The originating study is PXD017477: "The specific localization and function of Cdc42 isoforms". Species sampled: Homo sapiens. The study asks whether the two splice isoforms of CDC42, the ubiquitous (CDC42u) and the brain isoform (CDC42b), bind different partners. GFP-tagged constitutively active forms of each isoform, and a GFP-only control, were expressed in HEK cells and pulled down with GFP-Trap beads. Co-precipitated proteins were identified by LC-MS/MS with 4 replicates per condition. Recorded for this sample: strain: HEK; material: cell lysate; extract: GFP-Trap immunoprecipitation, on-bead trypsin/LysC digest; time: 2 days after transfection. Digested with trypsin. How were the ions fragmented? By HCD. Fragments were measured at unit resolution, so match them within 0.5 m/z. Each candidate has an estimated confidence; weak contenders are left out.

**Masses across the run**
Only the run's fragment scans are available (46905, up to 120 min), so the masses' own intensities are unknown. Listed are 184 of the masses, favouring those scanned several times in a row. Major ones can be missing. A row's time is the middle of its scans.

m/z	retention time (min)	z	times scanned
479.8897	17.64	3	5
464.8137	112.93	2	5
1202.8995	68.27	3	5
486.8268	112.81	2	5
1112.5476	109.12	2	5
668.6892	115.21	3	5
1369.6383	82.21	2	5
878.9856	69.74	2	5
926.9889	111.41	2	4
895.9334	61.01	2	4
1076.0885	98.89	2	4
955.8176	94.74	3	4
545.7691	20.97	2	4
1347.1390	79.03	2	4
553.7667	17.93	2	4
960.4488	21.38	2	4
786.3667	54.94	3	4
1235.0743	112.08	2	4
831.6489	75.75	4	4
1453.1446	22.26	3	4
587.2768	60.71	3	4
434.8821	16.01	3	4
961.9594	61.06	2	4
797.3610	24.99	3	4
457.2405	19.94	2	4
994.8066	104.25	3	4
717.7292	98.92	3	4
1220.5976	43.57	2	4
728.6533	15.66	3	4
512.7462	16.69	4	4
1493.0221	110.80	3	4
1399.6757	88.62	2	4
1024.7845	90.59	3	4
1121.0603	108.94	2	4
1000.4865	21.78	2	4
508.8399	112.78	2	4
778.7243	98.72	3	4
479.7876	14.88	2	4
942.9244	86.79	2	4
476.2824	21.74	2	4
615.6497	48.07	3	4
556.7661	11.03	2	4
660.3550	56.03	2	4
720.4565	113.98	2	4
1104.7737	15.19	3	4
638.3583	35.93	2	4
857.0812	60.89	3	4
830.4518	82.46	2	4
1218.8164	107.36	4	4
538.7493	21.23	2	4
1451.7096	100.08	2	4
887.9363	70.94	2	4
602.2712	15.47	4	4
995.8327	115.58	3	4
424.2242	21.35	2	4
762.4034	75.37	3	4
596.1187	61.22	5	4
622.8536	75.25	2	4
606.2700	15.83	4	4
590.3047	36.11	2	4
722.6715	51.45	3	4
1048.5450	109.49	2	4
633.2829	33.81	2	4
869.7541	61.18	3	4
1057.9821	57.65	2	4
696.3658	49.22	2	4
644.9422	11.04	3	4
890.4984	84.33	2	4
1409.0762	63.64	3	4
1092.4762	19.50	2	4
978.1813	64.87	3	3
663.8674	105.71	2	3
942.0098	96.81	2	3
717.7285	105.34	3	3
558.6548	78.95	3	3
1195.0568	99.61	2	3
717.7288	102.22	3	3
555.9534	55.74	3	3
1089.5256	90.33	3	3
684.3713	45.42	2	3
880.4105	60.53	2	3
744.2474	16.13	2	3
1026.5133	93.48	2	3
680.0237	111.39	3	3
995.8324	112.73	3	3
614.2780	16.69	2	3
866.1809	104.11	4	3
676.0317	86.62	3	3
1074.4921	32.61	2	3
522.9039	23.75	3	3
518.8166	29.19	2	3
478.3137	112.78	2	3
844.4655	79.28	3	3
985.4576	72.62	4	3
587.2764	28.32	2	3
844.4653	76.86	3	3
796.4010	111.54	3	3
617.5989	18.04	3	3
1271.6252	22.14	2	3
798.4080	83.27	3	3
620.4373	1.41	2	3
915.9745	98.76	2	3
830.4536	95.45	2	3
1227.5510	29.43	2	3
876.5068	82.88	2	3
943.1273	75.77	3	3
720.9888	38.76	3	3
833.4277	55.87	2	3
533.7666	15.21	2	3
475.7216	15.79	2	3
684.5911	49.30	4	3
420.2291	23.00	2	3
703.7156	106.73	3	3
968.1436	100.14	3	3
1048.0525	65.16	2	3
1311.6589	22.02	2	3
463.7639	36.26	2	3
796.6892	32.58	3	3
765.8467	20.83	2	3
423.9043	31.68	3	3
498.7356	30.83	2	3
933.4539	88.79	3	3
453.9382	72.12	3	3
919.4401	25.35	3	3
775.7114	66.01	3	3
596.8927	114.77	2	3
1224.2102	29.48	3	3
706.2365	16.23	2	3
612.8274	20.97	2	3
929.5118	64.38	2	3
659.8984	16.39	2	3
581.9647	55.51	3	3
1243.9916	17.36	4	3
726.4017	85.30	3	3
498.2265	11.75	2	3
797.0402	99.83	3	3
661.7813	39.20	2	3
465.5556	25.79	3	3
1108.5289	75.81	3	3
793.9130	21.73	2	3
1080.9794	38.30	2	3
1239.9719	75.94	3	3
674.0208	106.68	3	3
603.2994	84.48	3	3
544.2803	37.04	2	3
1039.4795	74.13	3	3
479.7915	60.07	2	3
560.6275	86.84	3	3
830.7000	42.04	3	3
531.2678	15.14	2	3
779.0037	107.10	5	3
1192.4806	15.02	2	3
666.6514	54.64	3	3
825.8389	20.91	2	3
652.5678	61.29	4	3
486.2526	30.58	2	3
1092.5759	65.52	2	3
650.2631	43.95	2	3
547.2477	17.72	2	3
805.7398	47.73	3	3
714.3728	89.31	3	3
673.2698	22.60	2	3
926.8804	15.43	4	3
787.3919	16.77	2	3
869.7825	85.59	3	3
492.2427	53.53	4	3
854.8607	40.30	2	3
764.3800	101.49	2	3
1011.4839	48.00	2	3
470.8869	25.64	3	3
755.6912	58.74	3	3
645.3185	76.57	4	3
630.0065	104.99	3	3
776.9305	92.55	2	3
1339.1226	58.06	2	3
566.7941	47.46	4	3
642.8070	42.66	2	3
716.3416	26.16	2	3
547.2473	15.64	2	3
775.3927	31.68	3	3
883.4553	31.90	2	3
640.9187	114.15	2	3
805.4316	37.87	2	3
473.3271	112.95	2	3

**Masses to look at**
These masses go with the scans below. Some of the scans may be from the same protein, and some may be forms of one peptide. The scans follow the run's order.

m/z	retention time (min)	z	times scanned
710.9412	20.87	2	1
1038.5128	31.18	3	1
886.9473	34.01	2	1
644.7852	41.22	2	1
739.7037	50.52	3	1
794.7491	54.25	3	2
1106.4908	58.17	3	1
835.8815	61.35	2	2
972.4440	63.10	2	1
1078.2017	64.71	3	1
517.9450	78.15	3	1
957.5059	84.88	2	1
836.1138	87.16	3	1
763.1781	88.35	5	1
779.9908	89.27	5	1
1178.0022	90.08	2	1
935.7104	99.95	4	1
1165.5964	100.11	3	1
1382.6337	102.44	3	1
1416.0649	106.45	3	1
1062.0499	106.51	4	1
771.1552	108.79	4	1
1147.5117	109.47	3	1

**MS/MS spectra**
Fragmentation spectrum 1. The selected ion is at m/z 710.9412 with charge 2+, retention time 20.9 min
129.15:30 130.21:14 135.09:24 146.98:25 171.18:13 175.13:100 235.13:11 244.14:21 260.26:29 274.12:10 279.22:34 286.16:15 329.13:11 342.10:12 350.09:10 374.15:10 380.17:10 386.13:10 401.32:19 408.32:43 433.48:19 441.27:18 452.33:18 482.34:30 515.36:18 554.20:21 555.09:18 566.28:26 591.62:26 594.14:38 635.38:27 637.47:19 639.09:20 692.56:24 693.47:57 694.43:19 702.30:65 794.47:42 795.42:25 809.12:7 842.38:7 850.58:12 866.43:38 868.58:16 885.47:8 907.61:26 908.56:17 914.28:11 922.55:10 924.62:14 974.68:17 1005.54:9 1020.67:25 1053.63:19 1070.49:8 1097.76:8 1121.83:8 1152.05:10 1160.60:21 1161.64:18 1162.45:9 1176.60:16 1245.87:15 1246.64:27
Match: KGNTLLLQHLKR (0.99)
Protein: Ubiquitin-conjugating enzyme E2 Q1 (UBE2Q1, Q7Z7E8)
Assigned peaks: 175.13: y1; 286.16: y2-NH3; 401.32: b4; 702.30: parent-H2O 2+; 794.47: y6; 795.42: y6 iso1; 850.58: b8-H2O; 868.58: b8; 907.61: y7; 908.56: y7 iso1; 1005.54: b9; 1020.67: y8; 1121.83: y9; 1246.64: b11

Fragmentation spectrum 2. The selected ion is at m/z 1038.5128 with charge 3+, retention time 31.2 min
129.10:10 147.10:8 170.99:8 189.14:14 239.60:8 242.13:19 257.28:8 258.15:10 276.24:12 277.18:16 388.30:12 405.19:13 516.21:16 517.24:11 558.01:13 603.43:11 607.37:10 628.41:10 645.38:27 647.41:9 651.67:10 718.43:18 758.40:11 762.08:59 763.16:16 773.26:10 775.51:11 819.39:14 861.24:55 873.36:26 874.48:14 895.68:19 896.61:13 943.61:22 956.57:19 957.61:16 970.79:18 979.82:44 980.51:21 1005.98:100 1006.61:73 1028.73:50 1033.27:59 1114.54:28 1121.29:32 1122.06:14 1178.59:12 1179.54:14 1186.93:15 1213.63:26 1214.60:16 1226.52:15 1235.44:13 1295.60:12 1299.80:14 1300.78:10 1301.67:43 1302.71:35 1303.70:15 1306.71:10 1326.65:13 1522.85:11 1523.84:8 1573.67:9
Match: no peptide assigned

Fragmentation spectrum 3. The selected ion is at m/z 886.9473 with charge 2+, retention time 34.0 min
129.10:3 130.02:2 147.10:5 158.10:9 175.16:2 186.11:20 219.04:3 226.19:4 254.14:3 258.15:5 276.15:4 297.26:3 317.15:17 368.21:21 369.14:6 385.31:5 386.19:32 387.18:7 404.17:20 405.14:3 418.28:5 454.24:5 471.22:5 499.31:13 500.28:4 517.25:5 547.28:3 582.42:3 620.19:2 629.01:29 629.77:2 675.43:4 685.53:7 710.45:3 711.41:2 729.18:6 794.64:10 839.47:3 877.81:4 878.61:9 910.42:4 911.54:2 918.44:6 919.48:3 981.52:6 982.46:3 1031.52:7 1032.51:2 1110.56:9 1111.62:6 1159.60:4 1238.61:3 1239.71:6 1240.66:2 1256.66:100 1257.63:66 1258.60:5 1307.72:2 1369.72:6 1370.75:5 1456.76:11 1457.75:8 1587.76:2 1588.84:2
Match: NAMSLPQLNEKEAAEK (0.99)
Protein: Cdc42 effector protein 4 (CDC42EP4, Q9H3Q1)
Assigned peaks: 129.10: y1-H2O; 147.10: y1; 158.10: a2; 186.11: b2; 258.15: y2-H2O; 276.15: y2; 317.15: b3; 386.19: b4-H2O; 404.17: b4; 405.14: b4 iso1; 418.28: y4; 499.31: b5-H2O; 517.25: b5; 547.28: y5; 629.01: y11 2+; 675.43: y6; 685.53: y12 2+; 794.64: y14 2+; 918.44: y8; 919.48: y8 iso1; 1031.52: y9; 1032.51: y9 iso1; 1159.60: y10; 1238.61: y11-H2O; 1239.71: y11-NH3; 1240.66: y11-NH3 iso1; 1256.66: y11; 1257.63: y11 iso1; 1369.72: y12; 1370.75: y12 iso1; 1456.76: y13; 1457.75: y13 iso1; 1587.76: y14; 1588.84: y14 iso1

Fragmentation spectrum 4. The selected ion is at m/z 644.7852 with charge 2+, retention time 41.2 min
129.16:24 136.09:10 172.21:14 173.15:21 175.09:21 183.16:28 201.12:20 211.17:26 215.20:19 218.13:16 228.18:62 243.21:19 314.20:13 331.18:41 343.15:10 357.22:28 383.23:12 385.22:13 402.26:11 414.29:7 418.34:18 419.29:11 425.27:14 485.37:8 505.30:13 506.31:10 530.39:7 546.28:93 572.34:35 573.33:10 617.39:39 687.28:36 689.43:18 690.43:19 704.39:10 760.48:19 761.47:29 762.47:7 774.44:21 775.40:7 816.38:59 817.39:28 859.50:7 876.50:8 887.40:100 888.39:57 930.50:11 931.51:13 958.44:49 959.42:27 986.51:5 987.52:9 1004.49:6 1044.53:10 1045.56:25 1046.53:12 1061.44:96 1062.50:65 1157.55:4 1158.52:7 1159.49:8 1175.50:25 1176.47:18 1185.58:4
Match: LNCAAEDFYSR (0.90)
Protein: Protein zwilch homolog (ZWILCH, Q9H900)
Assigned peaks: 136.09: immonium Y; 175.09: y1; 211.17: b2-NH3; 228.18: b2; 314.20: b3-NH3; 331.18: b3; 385.22: b4-NH3; 402.26: b4; 425.27: y3; 572.34: y4; 573.33: y4 iso1; 687.28: y5; 816.38: y6; 817.39: y6 iso1; 887.40: y7; 888.39: y7 iso1; 958.44: y8; 959.42: y8 iso1; 1061.44: y9; 1062.50: y9 iso1; 1157.55: y10-H2O; 1158.52: y10-NH3; 1175.50: y10; 1176.47: y10 iso1

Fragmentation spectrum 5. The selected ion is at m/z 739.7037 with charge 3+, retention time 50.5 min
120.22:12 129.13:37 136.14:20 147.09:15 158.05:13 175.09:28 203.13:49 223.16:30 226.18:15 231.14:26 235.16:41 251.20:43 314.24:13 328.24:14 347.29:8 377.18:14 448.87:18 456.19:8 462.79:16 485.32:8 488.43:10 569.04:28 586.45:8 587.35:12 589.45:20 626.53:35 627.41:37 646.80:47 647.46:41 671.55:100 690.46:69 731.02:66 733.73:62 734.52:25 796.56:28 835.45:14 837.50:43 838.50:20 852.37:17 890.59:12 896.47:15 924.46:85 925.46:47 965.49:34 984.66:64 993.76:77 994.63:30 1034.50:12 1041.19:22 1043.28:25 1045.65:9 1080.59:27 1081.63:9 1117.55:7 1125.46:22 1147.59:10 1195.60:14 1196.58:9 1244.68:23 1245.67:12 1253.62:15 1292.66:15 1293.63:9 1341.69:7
Match: MVLSRPCHPDDQFTTSILR isolated at M+1 (0.90)
Protein: Integrator complex subunit 3 (INTS3, Q68E01)
Assigned peaks: 120.22: immonium F; 175.09: y1; 203.13: a2; 231.14: b2; 462.79: b8 2+; 488.43: y4; 569.04: b10 2+; 587.35: b5; 589.45: y5; 626.53: b11 2+; 646.80: y11 2+; 690.46: y6; 733.73: parent-H2O 3+; 837.50: y7; 838.50: y7 iso1; 896.47: a8; 924.46: b8; 925.46: b8 iso1; 965.49: y8; 993.76: y17 2+; 1043.28: y18 2+; 1080.59: y9; 1081.63: y9 iso1; 1195.60: y10; 1196.58: y10 iso1; 1292.66: y11; 1293.63: y11 iso1

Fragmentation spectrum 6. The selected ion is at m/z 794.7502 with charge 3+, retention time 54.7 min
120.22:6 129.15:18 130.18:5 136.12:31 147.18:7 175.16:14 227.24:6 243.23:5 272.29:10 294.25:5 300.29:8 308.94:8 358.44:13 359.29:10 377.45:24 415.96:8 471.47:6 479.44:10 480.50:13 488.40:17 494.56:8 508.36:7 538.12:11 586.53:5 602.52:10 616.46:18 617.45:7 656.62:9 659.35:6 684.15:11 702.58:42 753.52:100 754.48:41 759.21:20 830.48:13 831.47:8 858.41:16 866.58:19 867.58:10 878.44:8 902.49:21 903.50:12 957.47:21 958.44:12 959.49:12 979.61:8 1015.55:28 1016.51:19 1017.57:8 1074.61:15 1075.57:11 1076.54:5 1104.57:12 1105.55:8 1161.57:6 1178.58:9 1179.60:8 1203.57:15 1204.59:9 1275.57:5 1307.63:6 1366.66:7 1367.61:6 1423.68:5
Match: RAACQEAQVFGNQLIPPNAQVK (0.90)
Protein: Acylglycerol kinase, mitochondrial (AGK, Q53H12)
Assigned peaks: 120.22: immonium F; 129.15: a1 or y1-H2O; 147.18: y1; 377.45: y7 2+; 479.44: b9 2+; 659.35: b6; 702.58: b13 2+; 753.52: y7; 754.48: y7 iso1; 759.21: b14 2+; 830.48: a8; 858.41: b8; 866.58: y8; 867.58: y8 iso1; 957.47: b9; 958.44: b9 iso1; 979.61: y9; 1104.57: b10; 1105.55: b10 iso1; 1161.57: b11; 1275.57: b12

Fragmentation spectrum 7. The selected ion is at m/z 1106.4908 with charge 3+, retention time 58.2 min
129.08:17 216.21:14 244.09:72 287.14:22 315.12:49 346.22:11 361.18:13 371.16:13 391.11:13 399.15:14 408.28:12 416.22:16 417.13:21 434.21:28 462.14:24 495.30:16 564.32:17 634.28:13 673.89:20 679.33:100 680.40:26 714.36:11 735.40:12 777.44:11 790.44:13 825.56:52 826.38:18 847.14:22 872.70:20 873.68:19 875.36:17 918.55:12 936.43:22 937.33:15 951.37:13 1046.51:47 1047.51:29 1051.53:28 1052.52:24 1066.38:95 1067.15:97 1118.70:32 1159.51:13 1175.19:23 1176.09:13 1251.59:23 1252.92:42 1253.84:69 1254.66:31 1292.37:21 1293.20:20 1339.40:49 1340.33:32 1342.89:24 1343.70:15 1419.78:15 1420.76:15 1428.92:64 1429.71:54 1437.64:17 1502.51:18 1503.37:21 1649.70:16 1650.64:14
Match: AGDAFGDTSFLNSKAGEPDGESLDEQPSSSSSK (0.99)
Protein: Cdc42 effector protein 4 (CDC42EP4, Q9H3Q1)
Assigned peaks: 129.08: b2; 216.21: y2-H2O or a3; 244.09: b3; 287.14: a4; 315.12: b4; 391.11: y4-NH3; 408.28: y4; 434.21: a5; 462.14: b5; 495.30: y5; 564.32: y6-H2O; 634.28: b7; 679.33: y7; 680.40: y7 iso1; 735.40: b8; 790.44: y8-NH3; 825.56: y16 2+; 918.55: y18 2+; 936.43: y9; 937.33: y9 iso1; 951.37: b10-H2O; 1051.53: y10; 1118.70: y22 2+; 1175.19: y23 2+; 1251.59: y12; 1292.37: y25 2+; 1342.89: y26 2+; 1419.78: y28-H2O 2+; 1428.92: y28 2+; 1437.64: y14; 1502.51: y29 2+; 1649.70: y16; 1650.64: y16 iso1

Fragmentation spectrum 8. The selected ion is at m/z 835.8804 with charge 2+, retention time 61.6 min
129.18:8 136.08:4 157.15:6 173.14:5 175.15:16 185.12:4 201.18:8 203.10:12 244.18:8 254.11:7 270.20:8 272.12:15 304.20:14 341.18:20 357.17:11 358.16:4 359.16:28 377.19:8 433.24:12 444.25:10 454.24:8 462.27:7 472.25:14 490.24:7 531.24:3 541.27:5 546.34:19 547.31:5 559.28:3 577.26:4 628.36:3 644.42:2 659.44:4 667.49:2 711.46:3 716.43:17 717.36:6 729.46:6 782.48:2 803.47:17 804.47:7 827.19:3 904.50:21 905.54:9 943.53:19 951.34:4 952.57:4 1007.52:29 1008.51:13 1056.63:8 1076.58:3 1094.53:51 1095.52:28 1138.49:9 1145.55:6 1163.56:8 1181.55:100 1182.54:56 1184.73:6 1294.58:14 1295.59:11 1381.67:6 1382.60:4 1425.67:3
Match: DSSSLSSCTSGILEER (0.90)
Protein: Cdc42 effector protein 4 (CDC42EP4, Q9H3Q1)
Assigned peaks: 157.15: y1-H2O; 175.15: y1 or a2; 185.12: b2-H2O; 203.10: b2; 272.12: b3-H2O; 304.20: y2; 359.16: b4-H2O; 377.19: b4; 433.24: y3; 462.27: a5; 472.25: b5-H2O; 490.24: b5; 546.34: y4; 547.31: y4 iso1; 559.28: b6-H2O; 577.26: b6; 659.44: y5; 716.43: y6; 717.36: y6 iso1; 803.47: y7; 804.47: y7 iso1; 904.50: y8; 905.54: y8 iso1; 1007.52: y9; 1008.51: y9 iso1; 1076.58: y10-H2O; 1094.53: y10; 1095.52: y10 iso1; 1163.56: y11-H2O; 1181.55: y11; 1182.54: y11 iso1; 1294.58: y12; 1295.59: y12 iso1; 1381.67: y13; 1382.60: y13 iso1

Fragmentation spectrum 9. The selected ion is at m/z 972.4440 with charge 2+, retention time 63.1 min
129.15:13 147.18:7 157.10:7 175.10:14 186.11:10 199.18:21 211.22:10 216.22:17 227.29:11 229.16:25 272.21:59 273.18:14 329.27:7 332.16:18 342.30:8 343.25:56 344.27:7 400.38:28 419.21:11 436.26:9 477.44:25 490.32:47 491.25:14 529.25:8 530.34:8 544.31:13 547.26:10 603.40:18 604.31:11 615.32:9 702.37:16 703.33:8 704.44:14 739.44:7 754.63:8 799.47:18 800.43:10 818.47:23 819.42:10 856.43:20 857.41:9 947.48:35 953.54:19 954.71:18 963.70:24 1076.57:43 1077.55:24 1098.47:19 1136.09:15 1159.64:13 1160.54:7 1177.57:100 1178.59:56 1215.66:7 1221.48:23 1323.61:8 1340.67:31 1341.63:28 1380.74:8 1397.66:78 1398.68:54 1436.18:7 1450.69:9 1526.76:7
Match: LDCSQGYTEENTIFAPR (0.90)
Protein: Protein PBDC1 (PBDC1, Q9BVG4)
Assigned peaks: 157.10: y1-H2O; 175.10: y1; 211.22: b2-H2O; 229.16: b2; 272.21: y2; 332.16: b3; 343.25: y3; 419.21: b4; 490.32: y4; 491.25: y4 iso1; 529.25: b5-H2O; 547.26: b5; 603.40: y5; 604.31: b6; 704.44: y6; 739.44: a7; 754.63: y13-H2O 2+; 818.47: y7; 819.42: y7 iso1; 947.48: y8; 963.70: parent-H2O 2+; 1076.57: y9; 1077.55: y9 iso1; 1098.47: a10; 1159.64: y10-H2O; 1177.57: y10; 1178.59: y10 iso1; 1323.61: y11-NH3 or b12-H2O; 1340.67: y11; 1380.74: y12-NH3; 1397.66: y12; 1398.68: y12 iso1

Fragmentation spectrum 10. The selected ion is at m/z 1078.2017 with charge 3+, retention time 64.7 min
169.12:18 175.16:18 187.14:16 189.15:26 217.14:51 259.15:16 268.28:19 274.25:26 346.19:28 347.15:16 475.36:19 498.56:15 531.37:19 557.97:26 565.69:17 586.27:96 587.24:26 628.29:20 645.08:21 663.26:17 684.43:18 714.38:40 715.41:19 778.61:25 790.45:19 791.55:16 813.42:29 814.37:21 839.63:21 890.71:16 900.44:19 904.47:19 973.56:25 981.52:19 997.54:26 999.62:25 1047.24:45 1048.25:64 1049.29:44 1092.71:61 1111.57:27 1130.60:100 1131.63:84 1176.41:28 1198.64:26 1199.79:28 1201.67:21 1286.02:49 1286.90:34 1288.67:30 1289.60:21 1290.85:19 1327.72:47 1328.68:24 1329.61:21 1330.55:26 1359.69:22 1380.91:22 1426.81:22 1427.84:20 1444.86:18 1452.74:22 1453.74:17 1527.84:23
Match: SEEETSPLVTHQNPAGPVASAPELESKESVL (0.90)
Protein: Neutral amino acid transporter A (SLC1A4, P43007)
Assigned peaks: 189.15: a2; 217.14: b2; 346.19: b3; 475.36: b4; 645.08: y12 2+ or b6-H2O; 663.26: b6; 778.61: y15 2+; 839.63: b16 2+; 904.47: y8; 1130.60: y10; 1131.63: y10 iso1; 1201.67: y11; 1286.02: y25 2+ or b25 2+; 1288.67: y12; 1289.60: y12 iso1; 1359.69: y13; 1452.74: b13; 1453.74: b13 iso1

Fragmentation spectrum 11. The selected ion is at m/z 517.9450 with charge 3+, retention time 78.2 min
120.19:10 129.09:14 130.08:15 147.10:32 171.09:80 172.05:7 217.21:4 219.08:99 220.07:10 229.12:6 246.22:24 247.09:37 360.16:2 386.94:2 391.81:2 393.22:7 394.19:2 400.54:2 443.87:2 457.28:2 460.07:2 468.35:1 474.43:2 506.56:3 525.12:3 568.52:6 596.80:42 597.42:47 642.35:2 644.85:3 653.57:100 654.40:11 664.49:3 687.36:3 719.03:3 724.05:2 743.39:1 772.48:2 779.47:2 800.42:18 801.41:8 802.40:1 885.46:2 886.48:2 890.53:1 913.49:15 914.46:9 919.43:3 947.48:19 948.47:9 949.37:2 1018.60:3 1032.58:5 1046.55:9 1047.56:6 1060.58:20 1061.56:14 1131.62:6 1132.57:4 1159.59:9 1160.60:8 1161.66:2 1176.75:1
Match: DMLGSLRDSALFVK (0.99)
Protein: Cdc42 effector protein 4 (CDC42EP4, Q9H3Q1)
Assigned peaks: 120.19: immonium F; 129.09: y1-H2O; 130.08: y1-NH3; 147.10: y1; 219.08: a2; 246.22: y2; 247.09: b2; 360.16: b3; 393.22: y3; 394.19: y3 iso1; 568.52: y10 2+; 596.80: y11 2+; 653.57: y12 2+; 664.49: y6; 719.03: y13 2+; 779.47: y7; 947.48: a9; 1046.55: b10; 1047.56: b10 iso1; 1159.59: b11; 1160.60: b11 iso1

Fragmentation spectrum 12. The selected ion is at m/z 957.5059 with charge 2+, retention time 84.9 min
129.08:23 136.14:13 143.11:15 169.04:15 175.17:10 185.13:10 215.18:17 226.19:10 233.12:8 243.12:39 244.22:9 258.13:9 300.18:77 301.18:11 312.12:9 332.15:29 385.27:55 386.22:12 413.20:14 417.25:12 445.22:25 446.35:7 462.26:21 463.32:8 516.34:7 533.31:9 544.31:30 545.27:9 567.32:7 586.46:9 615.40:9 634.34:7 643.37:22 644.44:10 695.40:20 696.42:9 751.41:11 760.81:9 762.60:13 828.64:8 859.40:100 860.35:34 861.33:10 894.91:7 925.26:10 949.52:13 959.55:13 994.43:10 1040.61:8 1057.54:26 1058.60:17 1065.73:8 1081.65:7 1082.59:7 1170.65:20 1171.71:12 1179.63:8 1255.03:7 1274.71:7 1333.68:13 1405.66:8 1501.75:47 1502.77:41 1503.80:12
Match: LEGIPAYIVVPQTAPDCK (0.90)
Protein: Serine racemase (SRR, Q9GZT4)
Assigned peaks: 129.08: y1-H2O; 136.14: immonium Y; 215.18: a2; 233.12: y2-NH3; 243.12: b2; 300.18: b3; 385.27: a4; 413.20: b4; 445.22: y4-NH3; 446.35: y4-NH3 iso1; 462.26: y4; 463.32: y4 iso1; 516.34: y5-NH3; 533.31: y5; 634.34: y6; 751.41: y14 2+; 859.40: y8; 860.35: y8 iso1; 1040.61: y10-NH3; 1057.54: y10; 1058.60: y10 iso1; 1170.65: y11; 1171.71: y11 iso1; 1333.68: y12; 1501.75: y14; 1502.77: y14 iso1

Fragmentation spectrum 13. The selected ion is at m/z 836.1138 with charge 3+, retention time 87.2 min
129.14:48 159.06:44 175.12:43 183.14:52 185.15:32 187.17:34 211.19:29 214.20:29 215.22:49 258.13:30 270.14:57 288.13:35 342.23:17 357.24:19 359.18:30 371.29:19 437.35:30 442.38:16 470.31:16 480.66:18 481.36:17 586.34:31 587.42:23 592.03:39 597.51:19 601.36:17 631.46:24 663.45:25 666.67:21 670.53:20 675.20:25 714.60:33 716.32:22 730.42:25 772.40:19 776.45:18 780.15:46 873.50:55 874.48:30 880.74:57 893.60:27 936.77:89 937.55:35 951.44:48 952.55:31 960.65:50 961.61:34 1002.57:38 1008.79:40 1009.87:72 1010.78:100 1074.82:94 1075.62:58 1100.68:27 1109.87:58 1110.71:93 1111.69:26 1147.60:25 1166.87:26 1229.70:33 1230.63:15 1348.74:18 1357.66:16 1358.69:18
Match: SSLAEFISERVEVVSPLSSWKR (0.99)
Protein: GPI-anchor transamidase component PIGU (PIGU, Q9H490)
Assigned peaks: 159.06: immonium W; 175.12: y1 or b2; 270.14: b3-H2O; 288.13: b3; 359.18: b4; 437.35: y7 2+; 470.31: b5-H2O; 601.36: b11-H2O 2+; 663.45: y5; 675.20: b12 2+; 730.42: b7-H2O; 776.45: y6; 873.50: y7; 874.48: y7 iso1; 936.77: y16 2+; 960.65: y8; 961.61: y8 iso1; 1009.87: b19 2+ or y17 2+; 1074.82: y18 2+; 1109.87: y19 2+; 1166.87: y20 2+ or b21 2+; 1348.74: b12

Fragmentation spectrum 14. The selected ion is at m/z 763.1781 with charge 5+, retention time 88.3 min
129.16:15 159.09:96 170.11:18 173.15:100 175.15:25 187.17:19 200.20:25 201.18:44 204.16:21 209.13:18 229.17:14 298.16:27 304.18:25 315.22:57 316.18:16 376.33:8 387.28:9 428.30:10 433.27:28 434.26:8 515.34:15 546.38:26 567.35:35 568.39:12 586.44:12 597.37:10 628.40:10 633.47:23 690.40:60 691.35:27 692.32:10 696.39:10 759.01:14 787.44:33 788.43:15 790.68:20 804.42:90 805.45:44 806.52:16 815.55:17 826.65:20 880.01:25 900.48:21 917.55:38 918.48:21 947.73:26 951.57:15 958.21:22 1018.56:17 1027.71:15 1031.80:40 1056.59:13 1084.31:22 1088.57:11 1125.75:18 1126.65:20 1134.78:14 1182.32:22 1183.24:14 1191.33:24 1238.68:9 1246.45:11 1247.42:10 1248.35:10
Match: TVWQLSDSSPIDHLNFHKPDFSELTLNGSLEER (0.90)
Protein: Protein zwilch homolog (ZWILCH, Q9H900)
Assigned peaks: 159.09: immonium W; 173.15: a2; 175.15: y1; 201.18: b2; 304.18: y2; 387.28: b3; 433.27: y3; 434.26: y3 iso1; 515.34: b4; 546.38: y4; 628.40: b5; 633.47: y5; 690.40: y6; 691.35: y6 iso1; 787.44: y7-NH3; 788.43: y7-NH3 iso1; 790.68: b14 2+; 804.42: y7; 805.45: y7 iso1; 900.48: b8-NH3 or y8-NH3; 917.55: y8; 918.48: y8 iso1; 1018.56: y9

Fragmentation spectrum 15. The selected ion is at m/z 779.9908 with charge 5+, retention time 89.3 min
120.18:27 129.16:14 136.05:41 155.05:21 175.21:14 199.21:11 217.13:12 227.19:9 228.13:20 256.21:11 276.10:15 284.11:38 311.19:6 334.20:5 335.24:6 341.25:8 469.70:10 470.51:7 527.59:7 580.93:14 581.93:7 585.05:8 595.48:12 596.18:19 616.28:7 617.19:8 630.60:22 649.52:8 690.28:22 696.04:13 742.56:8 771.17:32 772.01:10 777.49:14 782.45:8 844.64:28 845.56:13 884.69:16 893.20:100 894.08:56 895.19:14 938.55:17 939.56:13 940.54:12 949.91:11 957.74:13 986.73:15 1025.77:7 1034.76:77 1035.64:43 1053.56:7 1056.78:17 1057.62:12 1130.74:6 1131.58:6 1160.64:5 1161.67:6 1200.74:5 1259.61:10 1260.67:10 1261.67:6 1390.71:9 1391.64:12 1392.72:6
Match: LNLLQSHPQEVMYFQPGEPFGSVEDDHIPFLRR (0.99)
Protein: Glutaminyl-peptide cyclotransferase-like protein (QPCTL, Q9NXS2)
Assigned peaks: 120.18: immonium F; 136.05: immonium Y; 175.21: y1; 228.13: b2; 335.24: b6 2+; 341.25: b3; 469.70: y7 2+; 527.59: y8 2+; 580.93: b10 2+; 585.05: y9 2+; 630.60: b11 2+; 649.52: y10 2+; 690.28: y18 3+; 696.04: b12 2+; 742.56: y12 2+; 771.17: y13 2+; 777.49: b13 2+; 844.64: y14 2+; 893.20: y15 2+; 938.55: y7; 957.74: y16 2+; 1034.76: y18 2+; 1053.56: y8; 1056.78: b18 2+; 1160.64: b10; 1259.61: b11; 1260.67: b11 iso1; 1390.71: b12

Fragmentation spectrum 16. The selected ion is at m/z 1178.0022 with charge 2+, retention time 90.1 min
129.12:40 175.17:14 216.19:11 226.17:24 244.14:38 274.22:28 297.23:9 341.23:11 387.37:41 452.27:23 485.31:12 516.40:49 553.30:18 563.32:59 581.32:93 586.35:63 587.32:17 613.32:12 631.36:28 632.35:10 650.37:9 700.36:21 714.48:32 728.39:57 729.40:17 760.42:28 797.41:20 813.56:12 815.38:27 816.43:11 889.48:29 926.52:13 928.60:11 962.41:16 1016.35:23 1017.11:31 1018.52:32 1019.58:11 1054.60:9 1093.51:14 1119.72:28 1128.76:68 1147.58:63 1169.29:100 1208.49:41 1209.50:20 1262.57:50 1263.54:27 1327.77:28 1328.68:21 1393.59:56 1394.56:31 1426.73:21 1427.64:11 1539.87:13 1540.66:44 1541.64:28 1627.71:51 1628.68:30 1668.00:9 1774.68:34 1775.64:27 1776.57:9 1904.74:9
Match: (pyro)-QPDKEFSFMDEEEEDEIRV (0.99)
Protein: Cdc42 effector protein 4 (CDC42EP4, Q9H3Q1)
Assigned peaks: 274.22: y2; 387.37: y3; 452.27: b4; 516.40: y4; 553.30: a5; 563.32: b5-H2O; 581.32: b5; 613.32: y5-H2O; 631.36: y5; 632.35: y5 iso1; 700.36: a6; 728.39: b6; 729.40: b6 iso1; 760.42: y6; 797.41: b7-H2O; 815.38: b7; 816.43: b7 iso1; 889.48: y7; 962.41: b8; 1016.35: y16 2+; 1018.52: y8; 1019.58: y8 iso1; 1093.51: b9; 1119.72: b18 2+; 1147.58: y9; 1169.29: parent-H2O 2+; 1208.49: b10; 1209.50: b10 iso1; 1262.57: y10; 1263.54: y10 iso1; 1393.59: y11; 1394.56: y11 iso1; 1540.66: y12; 1541.64: y12 iso1; 1627.71: y13; 1628.68: y13 iso1; 1774.68: y14; 1775.64: y14 iso1

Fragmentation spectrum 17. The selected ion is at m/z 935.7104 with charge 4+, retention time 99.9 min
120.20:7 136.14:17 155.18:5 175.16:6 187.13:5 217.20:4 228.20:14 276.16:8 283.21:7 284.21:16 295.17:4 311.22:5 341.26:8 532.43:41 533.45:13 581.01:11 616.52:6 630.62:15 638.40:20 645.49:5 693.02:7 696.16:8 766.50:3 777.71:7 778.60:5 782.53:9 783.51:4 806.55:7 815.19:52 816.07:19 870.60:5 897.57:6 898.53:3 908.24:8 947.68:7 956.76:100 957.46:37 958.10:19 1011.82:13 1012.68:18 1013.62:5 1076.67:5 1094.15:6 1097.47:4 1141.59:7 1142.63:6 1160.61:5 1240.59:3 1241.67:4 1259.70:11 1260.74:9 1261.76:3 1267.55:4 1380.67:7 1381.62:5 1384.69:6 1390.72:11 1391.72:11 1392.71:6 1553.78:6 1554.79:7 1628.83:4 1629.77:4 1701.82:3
Against scan 15, this peptide measures about 156.11 Da lighter. Shared peaks include that scan's b3, b10, b10 2+, b11, b11 2+, b12, b12 2+ and y1. Shifted by that mass, divided by the ion's charge: that scan's y7 to 782.53 (y6 here), y8 to 897.57 (y7 here), y13 2+ to 693.02 (y12 2+ here), y14 2+ to 766.50 (y13 2+ here), y15 2+ to 815.19 (y14 2+ here).
Match: LNLLQSHPQEVMYFQPGEPFGSVEDDHIPFLR (0.99)
Protein: Glutaminyl-peptide cyclotransferase-like protein (QPCTL, Q9NXS2)
Assigned peaks: 120.20: immonium F; 136.14: immonium Y; 175.16: y1; 228.20: b2; 341.26: b3; 532.43: y4; 533.45: y4 iso1; 581.01: b10 2+; 630.62: b11 2+; 638.40: y17 3+; 645.49: y5; 693.02: y12 2+; 696.16: b12 2+; 766.50: y13 2+; 782.53: y6; 783.51: y6 iso1; 806.55: b7; 815.19: y14 2+; 897.57: y7; 898.53: y7 iso1; 908.24: y16 2+; 947.68: y17-H2O 2+; 956.76: y17 2+; 1011.82: y18-H2O 2+; 1012.68: y8; 1094.15: y19 2+; 1141.59: y9; 1160.61: b10; 1240.59: y10; 1259.70: b11; 1260.74: b11 iso1; 1384.69: y12; 1390.72: b12; 1391.72: b12 iso1; 1553.78: b13; 1554.79: b13 iso1; 1628.83: y14; 1629.77: y14 iso1

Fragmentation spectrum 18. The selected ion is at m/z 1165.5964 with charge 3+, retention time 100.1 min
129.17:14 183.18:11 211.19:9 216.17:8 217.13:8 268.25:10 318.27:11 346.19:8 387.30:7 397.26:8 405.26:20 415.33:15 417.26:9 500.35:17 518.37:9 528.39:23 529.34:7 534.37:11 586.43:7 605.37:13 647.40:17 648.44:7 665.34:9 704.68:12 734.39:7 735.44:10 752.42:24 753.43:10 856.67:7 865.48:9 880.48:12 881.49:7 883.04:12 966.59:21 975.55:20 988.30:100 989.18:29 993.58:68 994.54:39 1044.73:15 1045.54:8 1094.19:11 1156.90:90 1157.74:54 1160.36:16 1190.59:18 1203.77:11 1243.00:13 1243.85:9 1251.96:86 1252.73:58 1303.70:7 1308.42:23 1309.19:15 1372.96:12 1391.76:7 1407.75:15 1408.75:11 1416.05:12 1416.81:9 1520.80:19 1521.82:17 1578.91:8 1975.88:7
Match: TDEATFSKIPIGFIPLGETSSLSHTLFAESGNK (0.99)
Protein: Acylglycerol kinase, mitochondrial (AGK, Q53H12)
Assigned peaks: 129.17: y1-H2O; 217.13: b2; 318.27: y3; 346.19: b3; 387.30: y4-H2O; 405.26: y4; 417.26: b4; 518.37: b5; 534.37: y5; 605.37: y6; 647.40: b6-H2O; 648.44: b6-H2O iso1; 665.34: b6; 704.68: b13 2+; 735.44: y7-NH3; 752.42: y7; 753.43: y7 iso1; 865.48: y8; 880.48: b8; 881.49: b8 iso1; 883.04: y17 2+; 966.59: y9; 975.55: b9-H2O; 988.30: y19 2+; 993.58: b9; 994.54: b9 iso1; 1190.59: y11; 1251.96: y24 2+; 1303.70: y12; 1308.42: y25 2+; 1407.75: b13; 1408.75: b13 iso1; 1416.05: y27 2+; 1520.80: b14; 1521.82: b14 iso1; 1578.91: y15

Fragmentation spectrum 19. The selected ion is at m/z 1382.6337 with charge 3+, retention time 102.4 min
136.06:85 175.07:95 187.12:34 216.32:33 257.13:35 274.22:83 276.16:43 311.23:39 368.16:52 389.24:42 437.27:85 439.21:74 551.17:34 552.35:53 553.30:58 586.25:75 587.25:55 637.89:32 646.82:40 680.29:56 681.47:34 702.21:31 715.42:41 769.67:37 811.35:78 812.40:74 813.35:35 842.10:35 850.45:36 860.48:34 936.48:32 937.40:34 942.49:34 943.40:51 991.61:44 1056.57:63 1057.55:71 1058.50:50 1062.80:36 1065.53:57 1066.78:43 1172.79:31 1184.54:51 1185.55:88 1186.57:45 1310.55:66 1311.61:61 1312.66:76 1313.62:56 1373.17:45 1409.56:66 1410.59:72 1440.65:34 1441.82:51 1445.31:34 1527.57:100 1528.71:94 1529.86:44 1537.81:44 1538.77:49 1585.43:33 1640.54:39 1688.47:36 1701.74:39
Match: SVFSERTEESSAVQYFQFYGYLSQQQNMMQDYVR (0.99)
Protein: Histone-arginine methyltransferase CARM1 (CARM1, Q86X55)
Assigned peaks: 136.06: immonium Y; 175.07: y1; 187.12: b2; 274.22: y2; 437.27: y3; 552.35: y4; 680.29: y5; 811.35: y6; 936.48: b8; 942.49: y7; 1056.57: y8; 1065.53: b9; 1184.54: y9; 1310.55: b12; 1311.61: b12 iso1; 1312.66: y10; 1313.62: y10 iso1; 1409.56: b13; 1410.59: b13 iso1; 1440.65: y11; 1527.57: y12; 1528.71: y12 iso1

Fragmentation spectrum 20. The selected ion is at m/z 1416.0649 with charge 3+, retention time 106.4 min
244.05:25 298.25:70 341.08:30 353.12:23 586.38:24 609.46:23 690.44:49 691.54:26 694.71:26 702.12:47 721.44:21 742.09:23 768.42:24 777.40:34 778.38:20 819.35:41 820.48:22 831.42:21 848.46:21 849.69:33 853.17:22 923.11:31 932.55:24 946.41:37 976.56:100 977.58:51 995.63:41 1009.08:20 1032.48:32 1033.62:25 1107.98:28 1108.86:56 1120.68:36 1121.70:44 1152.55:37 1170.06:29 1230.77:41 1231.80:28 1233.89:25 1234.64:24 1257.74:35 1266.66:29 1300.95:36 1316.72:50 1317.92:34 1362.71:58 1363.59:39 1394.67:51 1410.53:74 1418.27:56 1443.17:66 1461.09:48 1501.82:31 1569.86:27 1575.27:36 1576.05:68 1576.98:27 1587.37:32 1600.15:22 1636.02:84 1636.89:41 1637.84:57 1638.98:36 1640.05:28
Match: RLASYWAQPQDALSQEVSPEVWKDVQLSTIELSITTR isolated at M+1 (0.45) / RLASYWAQPQDALSQEVSPEVWKDVQ(deam)LSTIELSITTR (0.25) / RLASYWAQPQ(deam)DALSQEVSPEVWKDVQLSTIELSITTR (0.05) / RLASYWAQPQDALSQ(deam)EVSPEVWKDVQLSTIELSITTR (0.05)
Protein: Acylglycerol kinase, mitochondrial (AGK, Q53H12), if the peptide is right
Assigned peaks (best match): 690.44: y6; 691.54: y6 iso1; 694.71: b12 2+; 742.09: b13-H2O 2+; 768.42: y20 3+; 777.40: b6; 778.38: b6 iso1; 819.35: y7; 820.48: y7 iso1; 831.42: b7-NH3; 848.46: b7; 923.11: b16 2+; 932.55: y8; 976.56: b8; 977.58: b8 iso1; 1107.98: y19 2+; 1120.68: y10; 1170.06: b21-H2O 2+ or b21-NH3 2+; 1233.89: y11; 1316.72: b11; 1443.17: b25 2+; 1461.09: y13; 1569.86: b14-H2O; 1576.05: y14; 1576.98: y14 iso1

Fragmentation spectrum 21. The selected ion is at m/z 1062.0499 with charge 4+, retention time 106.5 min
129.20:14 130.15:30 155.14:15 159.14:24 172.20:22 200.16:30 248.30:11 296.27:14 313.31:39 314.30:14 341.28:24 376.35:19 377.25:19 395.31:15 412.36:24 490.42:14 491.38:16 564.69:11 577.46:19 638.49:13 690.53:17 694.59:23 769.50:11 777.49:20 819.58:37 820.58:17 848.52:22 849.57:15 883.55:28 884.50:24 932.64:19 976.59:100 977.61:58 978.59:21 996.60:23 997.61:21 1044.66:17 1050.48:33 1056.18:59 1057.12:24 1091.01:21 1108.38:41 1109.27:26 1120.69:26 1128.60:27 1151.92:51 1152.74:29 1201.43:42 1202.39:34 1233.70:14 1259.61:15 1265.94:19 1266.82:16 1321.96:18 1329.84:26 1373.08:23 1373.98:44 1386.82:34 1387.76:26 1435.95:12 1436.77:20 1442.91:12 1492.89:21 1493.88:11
Match: RLASYWAQPQDALSQEVSPEVWKDVQLSTIELSITTR (0.99)
Protein: Acylglycerol kinase, mitochondrial (AGK, Q53H12)
Assigned peaks: 129.20: a1; 159.14: immonium W; 296.27: b5 2+; 313.31: a3; 341.28: b3; 377.25: y3; 490.42: y4; 577.46: y5; 690.53: y6; 694.59: b12 2+; 777.49: b6; 819.58: y7; 820.58: y7 iso1; 848.52: b7; 849.57: b7 iso1; 932.64: y8; 976.59: b8; 977.61: b8 iso1; 1108.38: y19 2+; 1120.69: y10; 1151.92: y20 2+; 1201.43: y21 2+; 1233.70: y11; 1265.94: y22 2+; 1329.84: y23 2+; 1442.91: b25 2+ or y13-H2O

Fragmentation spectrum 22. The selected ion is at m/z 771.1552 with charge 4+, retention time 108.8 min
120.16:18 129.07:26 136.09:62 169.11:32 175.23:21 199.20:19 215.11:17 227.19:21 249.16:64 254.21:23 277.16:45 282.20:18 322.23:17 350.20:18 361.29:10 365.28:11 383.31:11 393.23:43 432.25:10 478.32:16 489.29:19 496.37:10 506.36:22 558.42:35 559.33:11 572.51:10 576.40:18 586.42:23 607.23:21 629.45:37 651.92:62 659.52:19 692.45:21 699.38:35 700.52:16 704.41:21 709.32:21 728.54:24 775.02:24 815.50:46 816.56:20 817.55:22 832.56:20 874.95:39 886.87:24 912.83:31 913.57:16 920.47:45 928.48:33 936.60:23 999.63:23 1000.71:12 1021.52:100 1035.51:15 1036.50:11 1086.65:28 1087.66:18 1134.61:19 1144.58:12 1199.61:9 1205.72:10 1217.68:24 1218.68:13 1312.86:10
Match: IYFPIRDSWNAGIMTVMSALSVAPSKAR (0.99)
Protein: MICOS complex subunit MIC13 (MICOS13, Q5XKP0)
Assigned peaks: 120.16: immonium F; 136.09: immonium Y; 175.23: y1; 249.16: a2; 277.16: b2; 558.42: y5; 559.33: y5 iso1; 629.45: y6; 709.32: y14 2+; 728.54: y7; 775.02: y15 2+; 815.50: y8; 816.56: y8 iso1; 928.48: y9; 999.63: y10; 1000.71: y10 iso1; 1086.65: y11; 1087.66: y11 iso1; 1217.68: y12; 1218.68: y12 iso1

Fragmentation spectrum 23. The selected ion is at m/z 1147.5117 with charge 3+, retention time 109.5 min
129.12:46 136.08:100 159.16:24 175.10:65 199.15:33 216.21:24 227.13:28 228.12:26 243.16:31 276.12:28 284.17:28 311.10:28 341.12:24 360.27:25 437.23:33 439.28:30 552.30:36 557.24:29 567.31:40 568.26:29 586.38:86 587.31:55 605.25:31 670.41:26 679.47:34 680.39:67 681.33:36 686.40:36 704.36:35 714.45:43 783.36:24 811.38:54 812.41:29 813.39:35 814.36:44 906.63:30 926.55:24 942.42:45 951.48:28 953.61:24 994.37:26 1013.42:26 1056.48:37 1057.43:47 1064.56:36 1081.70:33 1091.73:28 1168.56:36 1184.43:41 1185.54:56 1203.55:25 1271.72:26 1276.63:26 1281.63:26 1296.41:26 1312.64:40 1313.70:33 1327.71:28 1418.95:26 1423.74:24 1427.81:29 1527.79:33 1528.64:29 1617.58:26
Compared with scan 19, this peptide measures about 705.37 Da lighter. The peaks in common include scan 19's y4, y5, y6, y7, y8, y9, y10 and y12. Shifted by that mass: scan 19's b9 to 360.27 (b3 here), b12 to 605.25 (b6 here), b13 to 704.36 (b7 here).
Match: TEESSAVQYFQFYGYLSQQQNMMQDYVR (0.90)
Protein: Histone-arginine methyltransferase CARM1 (CARM1, Q86X55)
Assigned peaks: 136.08: immonium Y; 175.10: y1; 360.27: b3; 437.23: y3; 552.30: y4; 605.25: b6; 680.39: y5; 681.33: y5 iso1; 704.36: b7; 811.38: y6; 812.41: y6 iso1; 814.36: b8-H2O; 942.42: y7; 1056.48: y8; 1184.43: y9; 1312.64: y10; 1313.70: y10 iso1; 1418.95: y22 2+; 1527.79: y12; 1528.64: y12 iso1

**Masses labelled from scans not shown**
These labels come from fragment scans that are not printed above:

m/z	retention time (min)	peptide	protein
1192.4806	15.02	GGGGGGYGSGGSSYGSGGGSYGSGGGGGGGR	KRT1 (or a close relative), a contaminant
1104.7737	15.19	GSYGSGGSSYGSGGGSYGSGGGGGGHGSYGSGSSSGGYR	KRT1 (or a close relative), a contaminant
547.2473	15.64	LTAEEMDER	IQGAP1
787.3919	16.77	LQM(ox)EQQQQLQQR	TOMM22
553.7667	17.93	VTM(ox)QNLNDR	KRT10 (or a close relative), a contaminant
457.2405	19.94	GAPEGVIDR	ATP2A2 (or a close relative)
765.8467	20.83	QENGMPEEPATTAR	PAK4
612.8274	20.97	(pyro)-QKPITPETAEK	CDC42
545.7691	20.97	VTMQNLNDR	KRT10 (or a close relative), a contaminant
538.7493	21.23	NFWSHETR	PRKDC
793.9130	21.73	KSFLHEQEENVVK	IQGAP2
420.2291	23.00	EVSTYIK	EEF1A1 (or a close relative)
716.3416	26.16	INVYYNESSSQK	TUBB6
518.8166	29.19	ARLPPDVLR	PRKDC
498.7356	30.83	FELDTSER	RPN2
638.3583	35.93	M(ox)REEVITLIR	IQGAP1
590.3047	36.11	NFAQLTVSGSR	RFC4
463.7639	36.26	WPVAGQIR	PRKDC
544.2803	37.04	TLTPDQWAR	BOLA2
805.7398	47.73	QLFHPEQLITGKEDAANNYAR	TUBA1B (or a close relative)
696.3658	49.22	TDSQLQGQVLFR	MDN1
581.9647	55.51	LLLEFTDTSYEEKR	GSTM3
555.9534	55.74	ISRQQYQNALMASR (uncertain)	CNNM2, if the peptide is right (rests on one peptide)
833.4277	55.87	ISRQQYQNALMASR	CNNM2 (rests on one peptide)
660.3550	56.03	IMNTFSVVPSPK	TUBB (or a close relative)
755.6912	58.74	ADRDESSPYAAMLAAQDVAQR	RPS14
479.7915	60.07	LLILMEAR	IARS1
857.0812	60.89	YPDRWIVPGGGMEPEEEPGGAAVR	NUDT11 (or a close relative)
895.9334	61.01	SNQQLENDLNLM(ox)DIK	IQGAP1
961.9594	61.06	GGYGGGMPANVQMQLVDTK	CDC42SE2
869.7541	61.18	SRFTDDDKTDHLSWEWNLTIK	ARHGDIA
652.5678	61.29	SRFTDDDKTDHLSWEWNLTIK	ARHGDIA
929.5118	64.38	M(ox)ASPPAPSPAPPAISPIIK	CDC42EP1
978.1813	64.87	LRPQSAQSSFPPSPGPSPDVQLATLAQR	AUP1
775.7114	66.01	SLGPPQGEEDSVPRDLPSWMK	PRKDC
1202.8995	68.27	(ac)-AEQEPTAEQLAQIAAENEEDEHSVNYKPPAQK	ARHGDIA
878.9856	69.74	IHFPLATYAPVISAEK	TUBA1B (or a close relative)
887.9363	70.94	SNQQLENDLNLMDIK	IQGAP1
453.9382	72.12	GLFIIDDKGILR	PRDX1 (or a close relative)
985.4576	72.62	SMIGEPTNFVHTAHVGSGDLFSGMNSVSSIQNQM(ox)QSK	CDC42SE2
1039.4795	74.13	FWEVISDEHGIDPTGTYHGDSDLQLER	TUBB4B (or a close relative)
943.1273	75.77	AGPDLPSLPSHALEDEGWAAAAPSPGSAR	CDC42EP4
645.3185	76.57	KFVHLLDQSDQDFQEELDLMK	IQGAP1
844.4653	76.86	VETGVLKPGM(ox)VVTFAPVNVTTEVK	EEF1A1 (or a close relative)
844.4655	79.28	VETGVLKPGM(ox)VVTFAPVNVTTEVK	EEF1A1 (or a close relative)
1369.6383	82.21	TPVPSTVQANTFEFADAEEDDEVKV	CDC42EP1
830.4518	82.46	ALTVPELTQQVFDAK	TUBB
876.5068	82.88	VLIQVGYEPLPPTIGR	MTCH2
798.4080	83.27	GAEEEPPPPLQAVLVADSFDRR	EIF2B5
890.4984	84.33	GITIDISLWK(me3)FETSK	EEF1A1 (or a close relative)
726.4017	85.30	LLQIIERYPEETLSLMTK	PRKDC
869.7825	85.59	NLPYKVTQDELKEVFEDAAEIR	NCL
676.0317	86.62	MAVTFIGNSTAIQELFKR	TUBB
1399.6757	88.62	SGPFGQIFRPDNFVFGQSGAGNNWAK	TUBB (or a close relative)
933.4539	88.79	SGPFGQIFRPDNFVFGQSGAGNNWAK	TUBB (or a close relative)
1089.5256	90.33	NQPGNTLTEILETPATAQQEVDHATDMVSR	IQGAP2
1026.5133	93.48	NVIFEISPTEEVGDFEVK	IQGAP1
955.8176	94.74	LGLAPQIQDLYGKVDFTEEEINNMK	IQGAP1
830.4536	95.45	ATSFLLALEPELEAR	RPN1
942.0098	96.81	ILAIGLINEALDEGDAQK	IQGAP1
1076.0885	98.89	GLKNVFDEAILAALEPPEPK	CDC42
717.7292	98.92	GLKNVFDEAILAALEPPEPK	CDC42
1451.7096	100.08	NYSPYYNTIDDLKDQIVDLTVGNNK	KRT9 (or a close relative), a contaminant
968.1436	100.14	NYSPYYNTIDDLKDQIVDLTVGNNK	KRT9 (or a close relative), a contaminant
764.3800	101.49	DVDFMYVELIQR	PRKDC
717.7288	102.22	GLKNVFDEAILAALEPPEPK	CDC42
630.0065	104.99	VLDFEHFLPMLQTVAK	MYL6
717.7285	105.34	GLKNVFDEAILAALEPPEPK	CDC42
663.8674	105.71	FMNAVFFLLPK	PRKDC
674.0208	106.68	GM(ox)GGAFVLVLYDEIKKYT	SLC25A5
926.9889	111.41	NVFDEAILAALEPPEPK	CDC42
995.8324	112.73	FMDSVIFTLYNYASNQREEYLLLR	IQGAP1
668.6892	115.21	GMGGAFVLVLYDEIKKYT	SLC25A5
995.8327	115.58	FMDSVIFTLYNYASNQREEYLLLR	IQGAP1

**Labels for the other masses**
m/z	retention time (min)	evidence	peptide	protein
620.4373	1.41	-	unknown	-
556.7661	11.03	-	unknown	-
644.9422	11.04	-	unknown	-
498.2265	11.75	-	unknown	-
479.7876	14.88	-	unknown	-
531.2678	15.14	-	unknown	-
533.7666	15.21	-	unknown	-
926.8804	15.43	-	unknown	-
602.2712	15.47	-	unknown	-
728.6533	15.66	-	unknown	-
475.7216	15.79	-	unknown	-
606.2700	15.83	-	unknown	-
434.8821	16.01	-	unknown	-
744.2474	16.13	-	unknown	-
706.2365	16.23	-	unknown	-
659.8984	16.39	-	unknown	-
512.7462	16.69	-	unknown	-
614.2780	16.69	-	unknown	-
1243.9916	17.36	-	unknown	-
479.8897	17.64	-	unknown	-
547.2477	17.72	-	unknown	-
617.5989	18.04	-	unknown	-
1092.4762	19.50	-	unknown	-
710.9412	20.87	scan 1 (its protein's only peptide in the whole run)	KGNTLLLQHLKR	UBE2Q1 (rests on one peptide)
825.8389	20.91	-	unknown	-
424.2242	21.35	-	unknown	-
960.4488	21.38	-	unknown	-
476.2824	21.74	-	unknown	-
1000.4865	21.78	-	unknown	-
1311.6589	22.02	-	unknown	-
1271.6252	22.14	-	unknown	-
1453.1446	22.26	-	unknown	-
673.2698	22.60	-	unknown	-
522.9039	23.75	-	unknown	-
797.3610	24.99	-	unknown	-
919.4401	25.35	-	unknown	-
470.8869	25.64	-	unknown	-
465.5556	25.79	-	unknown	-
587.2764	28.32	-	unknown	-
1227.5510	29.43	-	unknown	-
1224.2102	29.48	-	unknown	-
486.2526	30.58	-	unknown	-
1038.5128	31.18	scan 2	unknown	-
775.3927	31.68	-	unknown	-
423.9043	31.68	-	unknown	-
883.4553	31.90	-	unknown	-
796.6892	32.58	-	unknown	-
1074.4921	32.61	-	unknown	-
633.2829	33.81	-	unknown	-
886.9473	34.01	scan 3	NAMSLPQLNEKEAAEK	CDC42EP4
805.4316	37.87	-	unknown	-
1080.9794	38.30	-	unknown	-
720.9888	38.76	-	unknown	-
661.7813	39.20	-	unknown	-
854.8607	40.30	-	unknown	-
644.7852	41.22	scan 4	LNCAAEDFYSR	ZWILCH
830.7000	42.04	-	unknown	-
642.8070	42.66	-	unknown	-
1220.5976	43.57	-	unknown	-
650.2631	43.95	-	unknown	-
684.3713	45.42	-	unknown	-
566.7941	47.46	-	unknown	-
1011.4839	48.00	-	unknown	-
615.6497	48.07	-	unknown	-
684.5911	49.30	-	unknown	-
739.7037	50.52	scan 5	MVLSRPCHPDDQFTTSILR isolated at M+1	INTS3
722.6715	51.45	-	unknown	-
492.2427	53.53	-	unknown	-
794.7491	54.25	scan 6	RAACQEAQVFGNQLIPPNAQVK	AGK
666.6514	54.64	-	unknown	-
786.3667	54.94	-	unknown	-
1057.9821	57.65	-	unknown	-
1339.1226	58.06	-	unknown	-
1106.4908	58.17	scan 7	AGDAFGDTSFLNSKAGEPDGESLDEQPSSSSSK	CDC42EP4
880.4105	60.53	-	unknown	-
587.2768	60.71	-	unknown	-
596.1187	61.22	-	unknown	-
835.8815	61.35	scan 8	DSSSLSSCTSGILEER	CDC42EP4
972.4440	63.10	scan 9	LDCSQGYTEENTIFAPR	PBDC1
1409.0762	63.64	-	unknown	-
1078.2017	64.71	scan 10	SEEETSPLVTHQNPAGPVASAPELESKESVL	SLC1A4
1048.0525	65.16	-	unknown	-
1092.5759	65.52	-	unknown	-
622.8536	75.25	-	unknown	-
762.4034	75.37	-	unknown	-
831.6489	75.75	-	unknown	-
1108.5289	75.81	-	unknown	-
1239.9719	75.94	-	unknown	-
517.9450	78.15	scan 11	DMLGSLRDSALFVK	CDC42EP4
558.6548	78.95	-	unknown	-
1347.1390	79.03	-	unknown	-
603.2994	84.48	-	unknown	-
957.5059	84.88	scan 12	LEGIPAYIVVPQTAPDCK	SRR
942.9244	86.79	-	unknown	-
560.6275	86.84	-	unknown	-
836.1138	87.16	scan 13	SSLAEFISERVEVVSPLSSWKR	PIGU
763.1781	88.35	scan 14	TVWQLSDSSPIDHLNFHKPDFSELTLNGSLEER	ZWILCH
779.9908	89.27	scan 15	LNLLQSHPQEVMYFQPGEPFGSVEDDHIPFLRR	QPCTL
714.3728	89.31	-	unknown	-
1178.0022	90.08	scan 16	(pyro)-QPDKEFSFMDEEEEDEIRV	CDC42EP4
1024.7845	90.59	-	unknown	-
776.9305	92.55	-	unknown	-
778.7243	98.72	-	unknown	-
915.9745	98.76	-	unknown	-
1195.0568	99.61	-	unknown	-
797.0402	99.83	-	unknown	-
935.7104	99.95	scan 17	LNLLQSHPQEVMYFQPGEPFGSVEDDHIPFLR	QPCTL
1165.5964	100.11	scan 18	TDEATFSKIPIGFIPLGETSSLSHTLFAESGNK	AGK
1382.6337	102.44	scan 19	SVFSERTEESSAVQYFQFYGYLSQQQNMMQDYVR	CARM1
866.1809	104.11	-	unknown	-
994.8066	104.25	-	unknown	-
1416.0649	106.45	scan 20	RLASYWAQPQDALSQEVSPEVWKDVQLSTIELSITTR isolated at M+1 (only a guess)	AGK, if the peptide is right
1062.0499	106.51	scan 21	RLASYWAQPQDALSQEVSPEVWKDVQLSTIELSITTR	AGK
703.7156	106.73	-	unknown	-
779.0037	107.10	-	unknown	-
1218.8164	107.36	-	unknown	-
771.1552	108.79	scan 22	IYFPIRDSWNAGIMTVMSALSVAPSKAR	MICOS13
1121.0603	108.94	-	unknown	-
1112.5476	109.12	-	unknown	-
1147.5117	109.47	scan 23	TEESSAVQYFQFYGYLSQQQNMMQDYVR	CARM1
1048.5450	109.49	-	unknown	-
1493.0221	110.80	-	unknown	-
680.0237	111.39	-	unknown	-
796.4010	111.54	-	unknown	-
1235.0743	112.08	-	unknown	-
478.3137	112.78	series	likely an ethoxylated polymer, in a series with steps of C2H4O	-
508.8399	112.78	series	likely an ethoxylated polymer, in a series with steps of C2H4O	-
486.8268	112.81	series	likely an ethoxylated polymer, in a series with steps of C2H4O	-
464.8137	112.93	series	likely an ethoxylated polymer, in a series with steps of C2H4O	-
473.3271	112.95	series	likely an ethoxylated polymer, in a series with steps of C2H4O	-
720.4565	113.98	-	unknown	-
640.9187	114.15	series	likely an ethoxylated polymer, in a series with steps of C2H4O	-
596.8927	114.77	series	likely an ethoxylated polymer, in a series with steps of C2H4O	-

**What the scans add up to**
- Scans 3, 7, 8, 11 and 16: 5 peptides of Cdc42 effector protein 4 (CDC42EP4, Q9H3Q1). These scans cover residues 43-75, 101-130, 306-321 and 338-356 of its 356 residues.
- Scans 4 and 14: 2 peptides of Protein zwilch homolog (ZWILCH, Q9H900). These scans cover residues 5-15 and 544-576 of its 591 residues.
- Scans 6, 18 and 21: 3 peptides of Acylglycerol kinase, mitochondrial (AGK, Q53H12). These scans cover residues 40-61, 139-171 and 282-318 of its 422 residues. Scan 20 may belong here too.
- Scans 15 and 17: 2 peptides of Glutaminyl-peptide cyclotransferase-like protein (QPCTL, Q9NXS2). These scans cover residues 302-334 of its 382 residues.
- Scans 19 and 23: 2 peptides of Histone-arginine methyltransferase CARM1 (CARM1, Q86X55). These scans cover residues 135-168 of its 608 residues.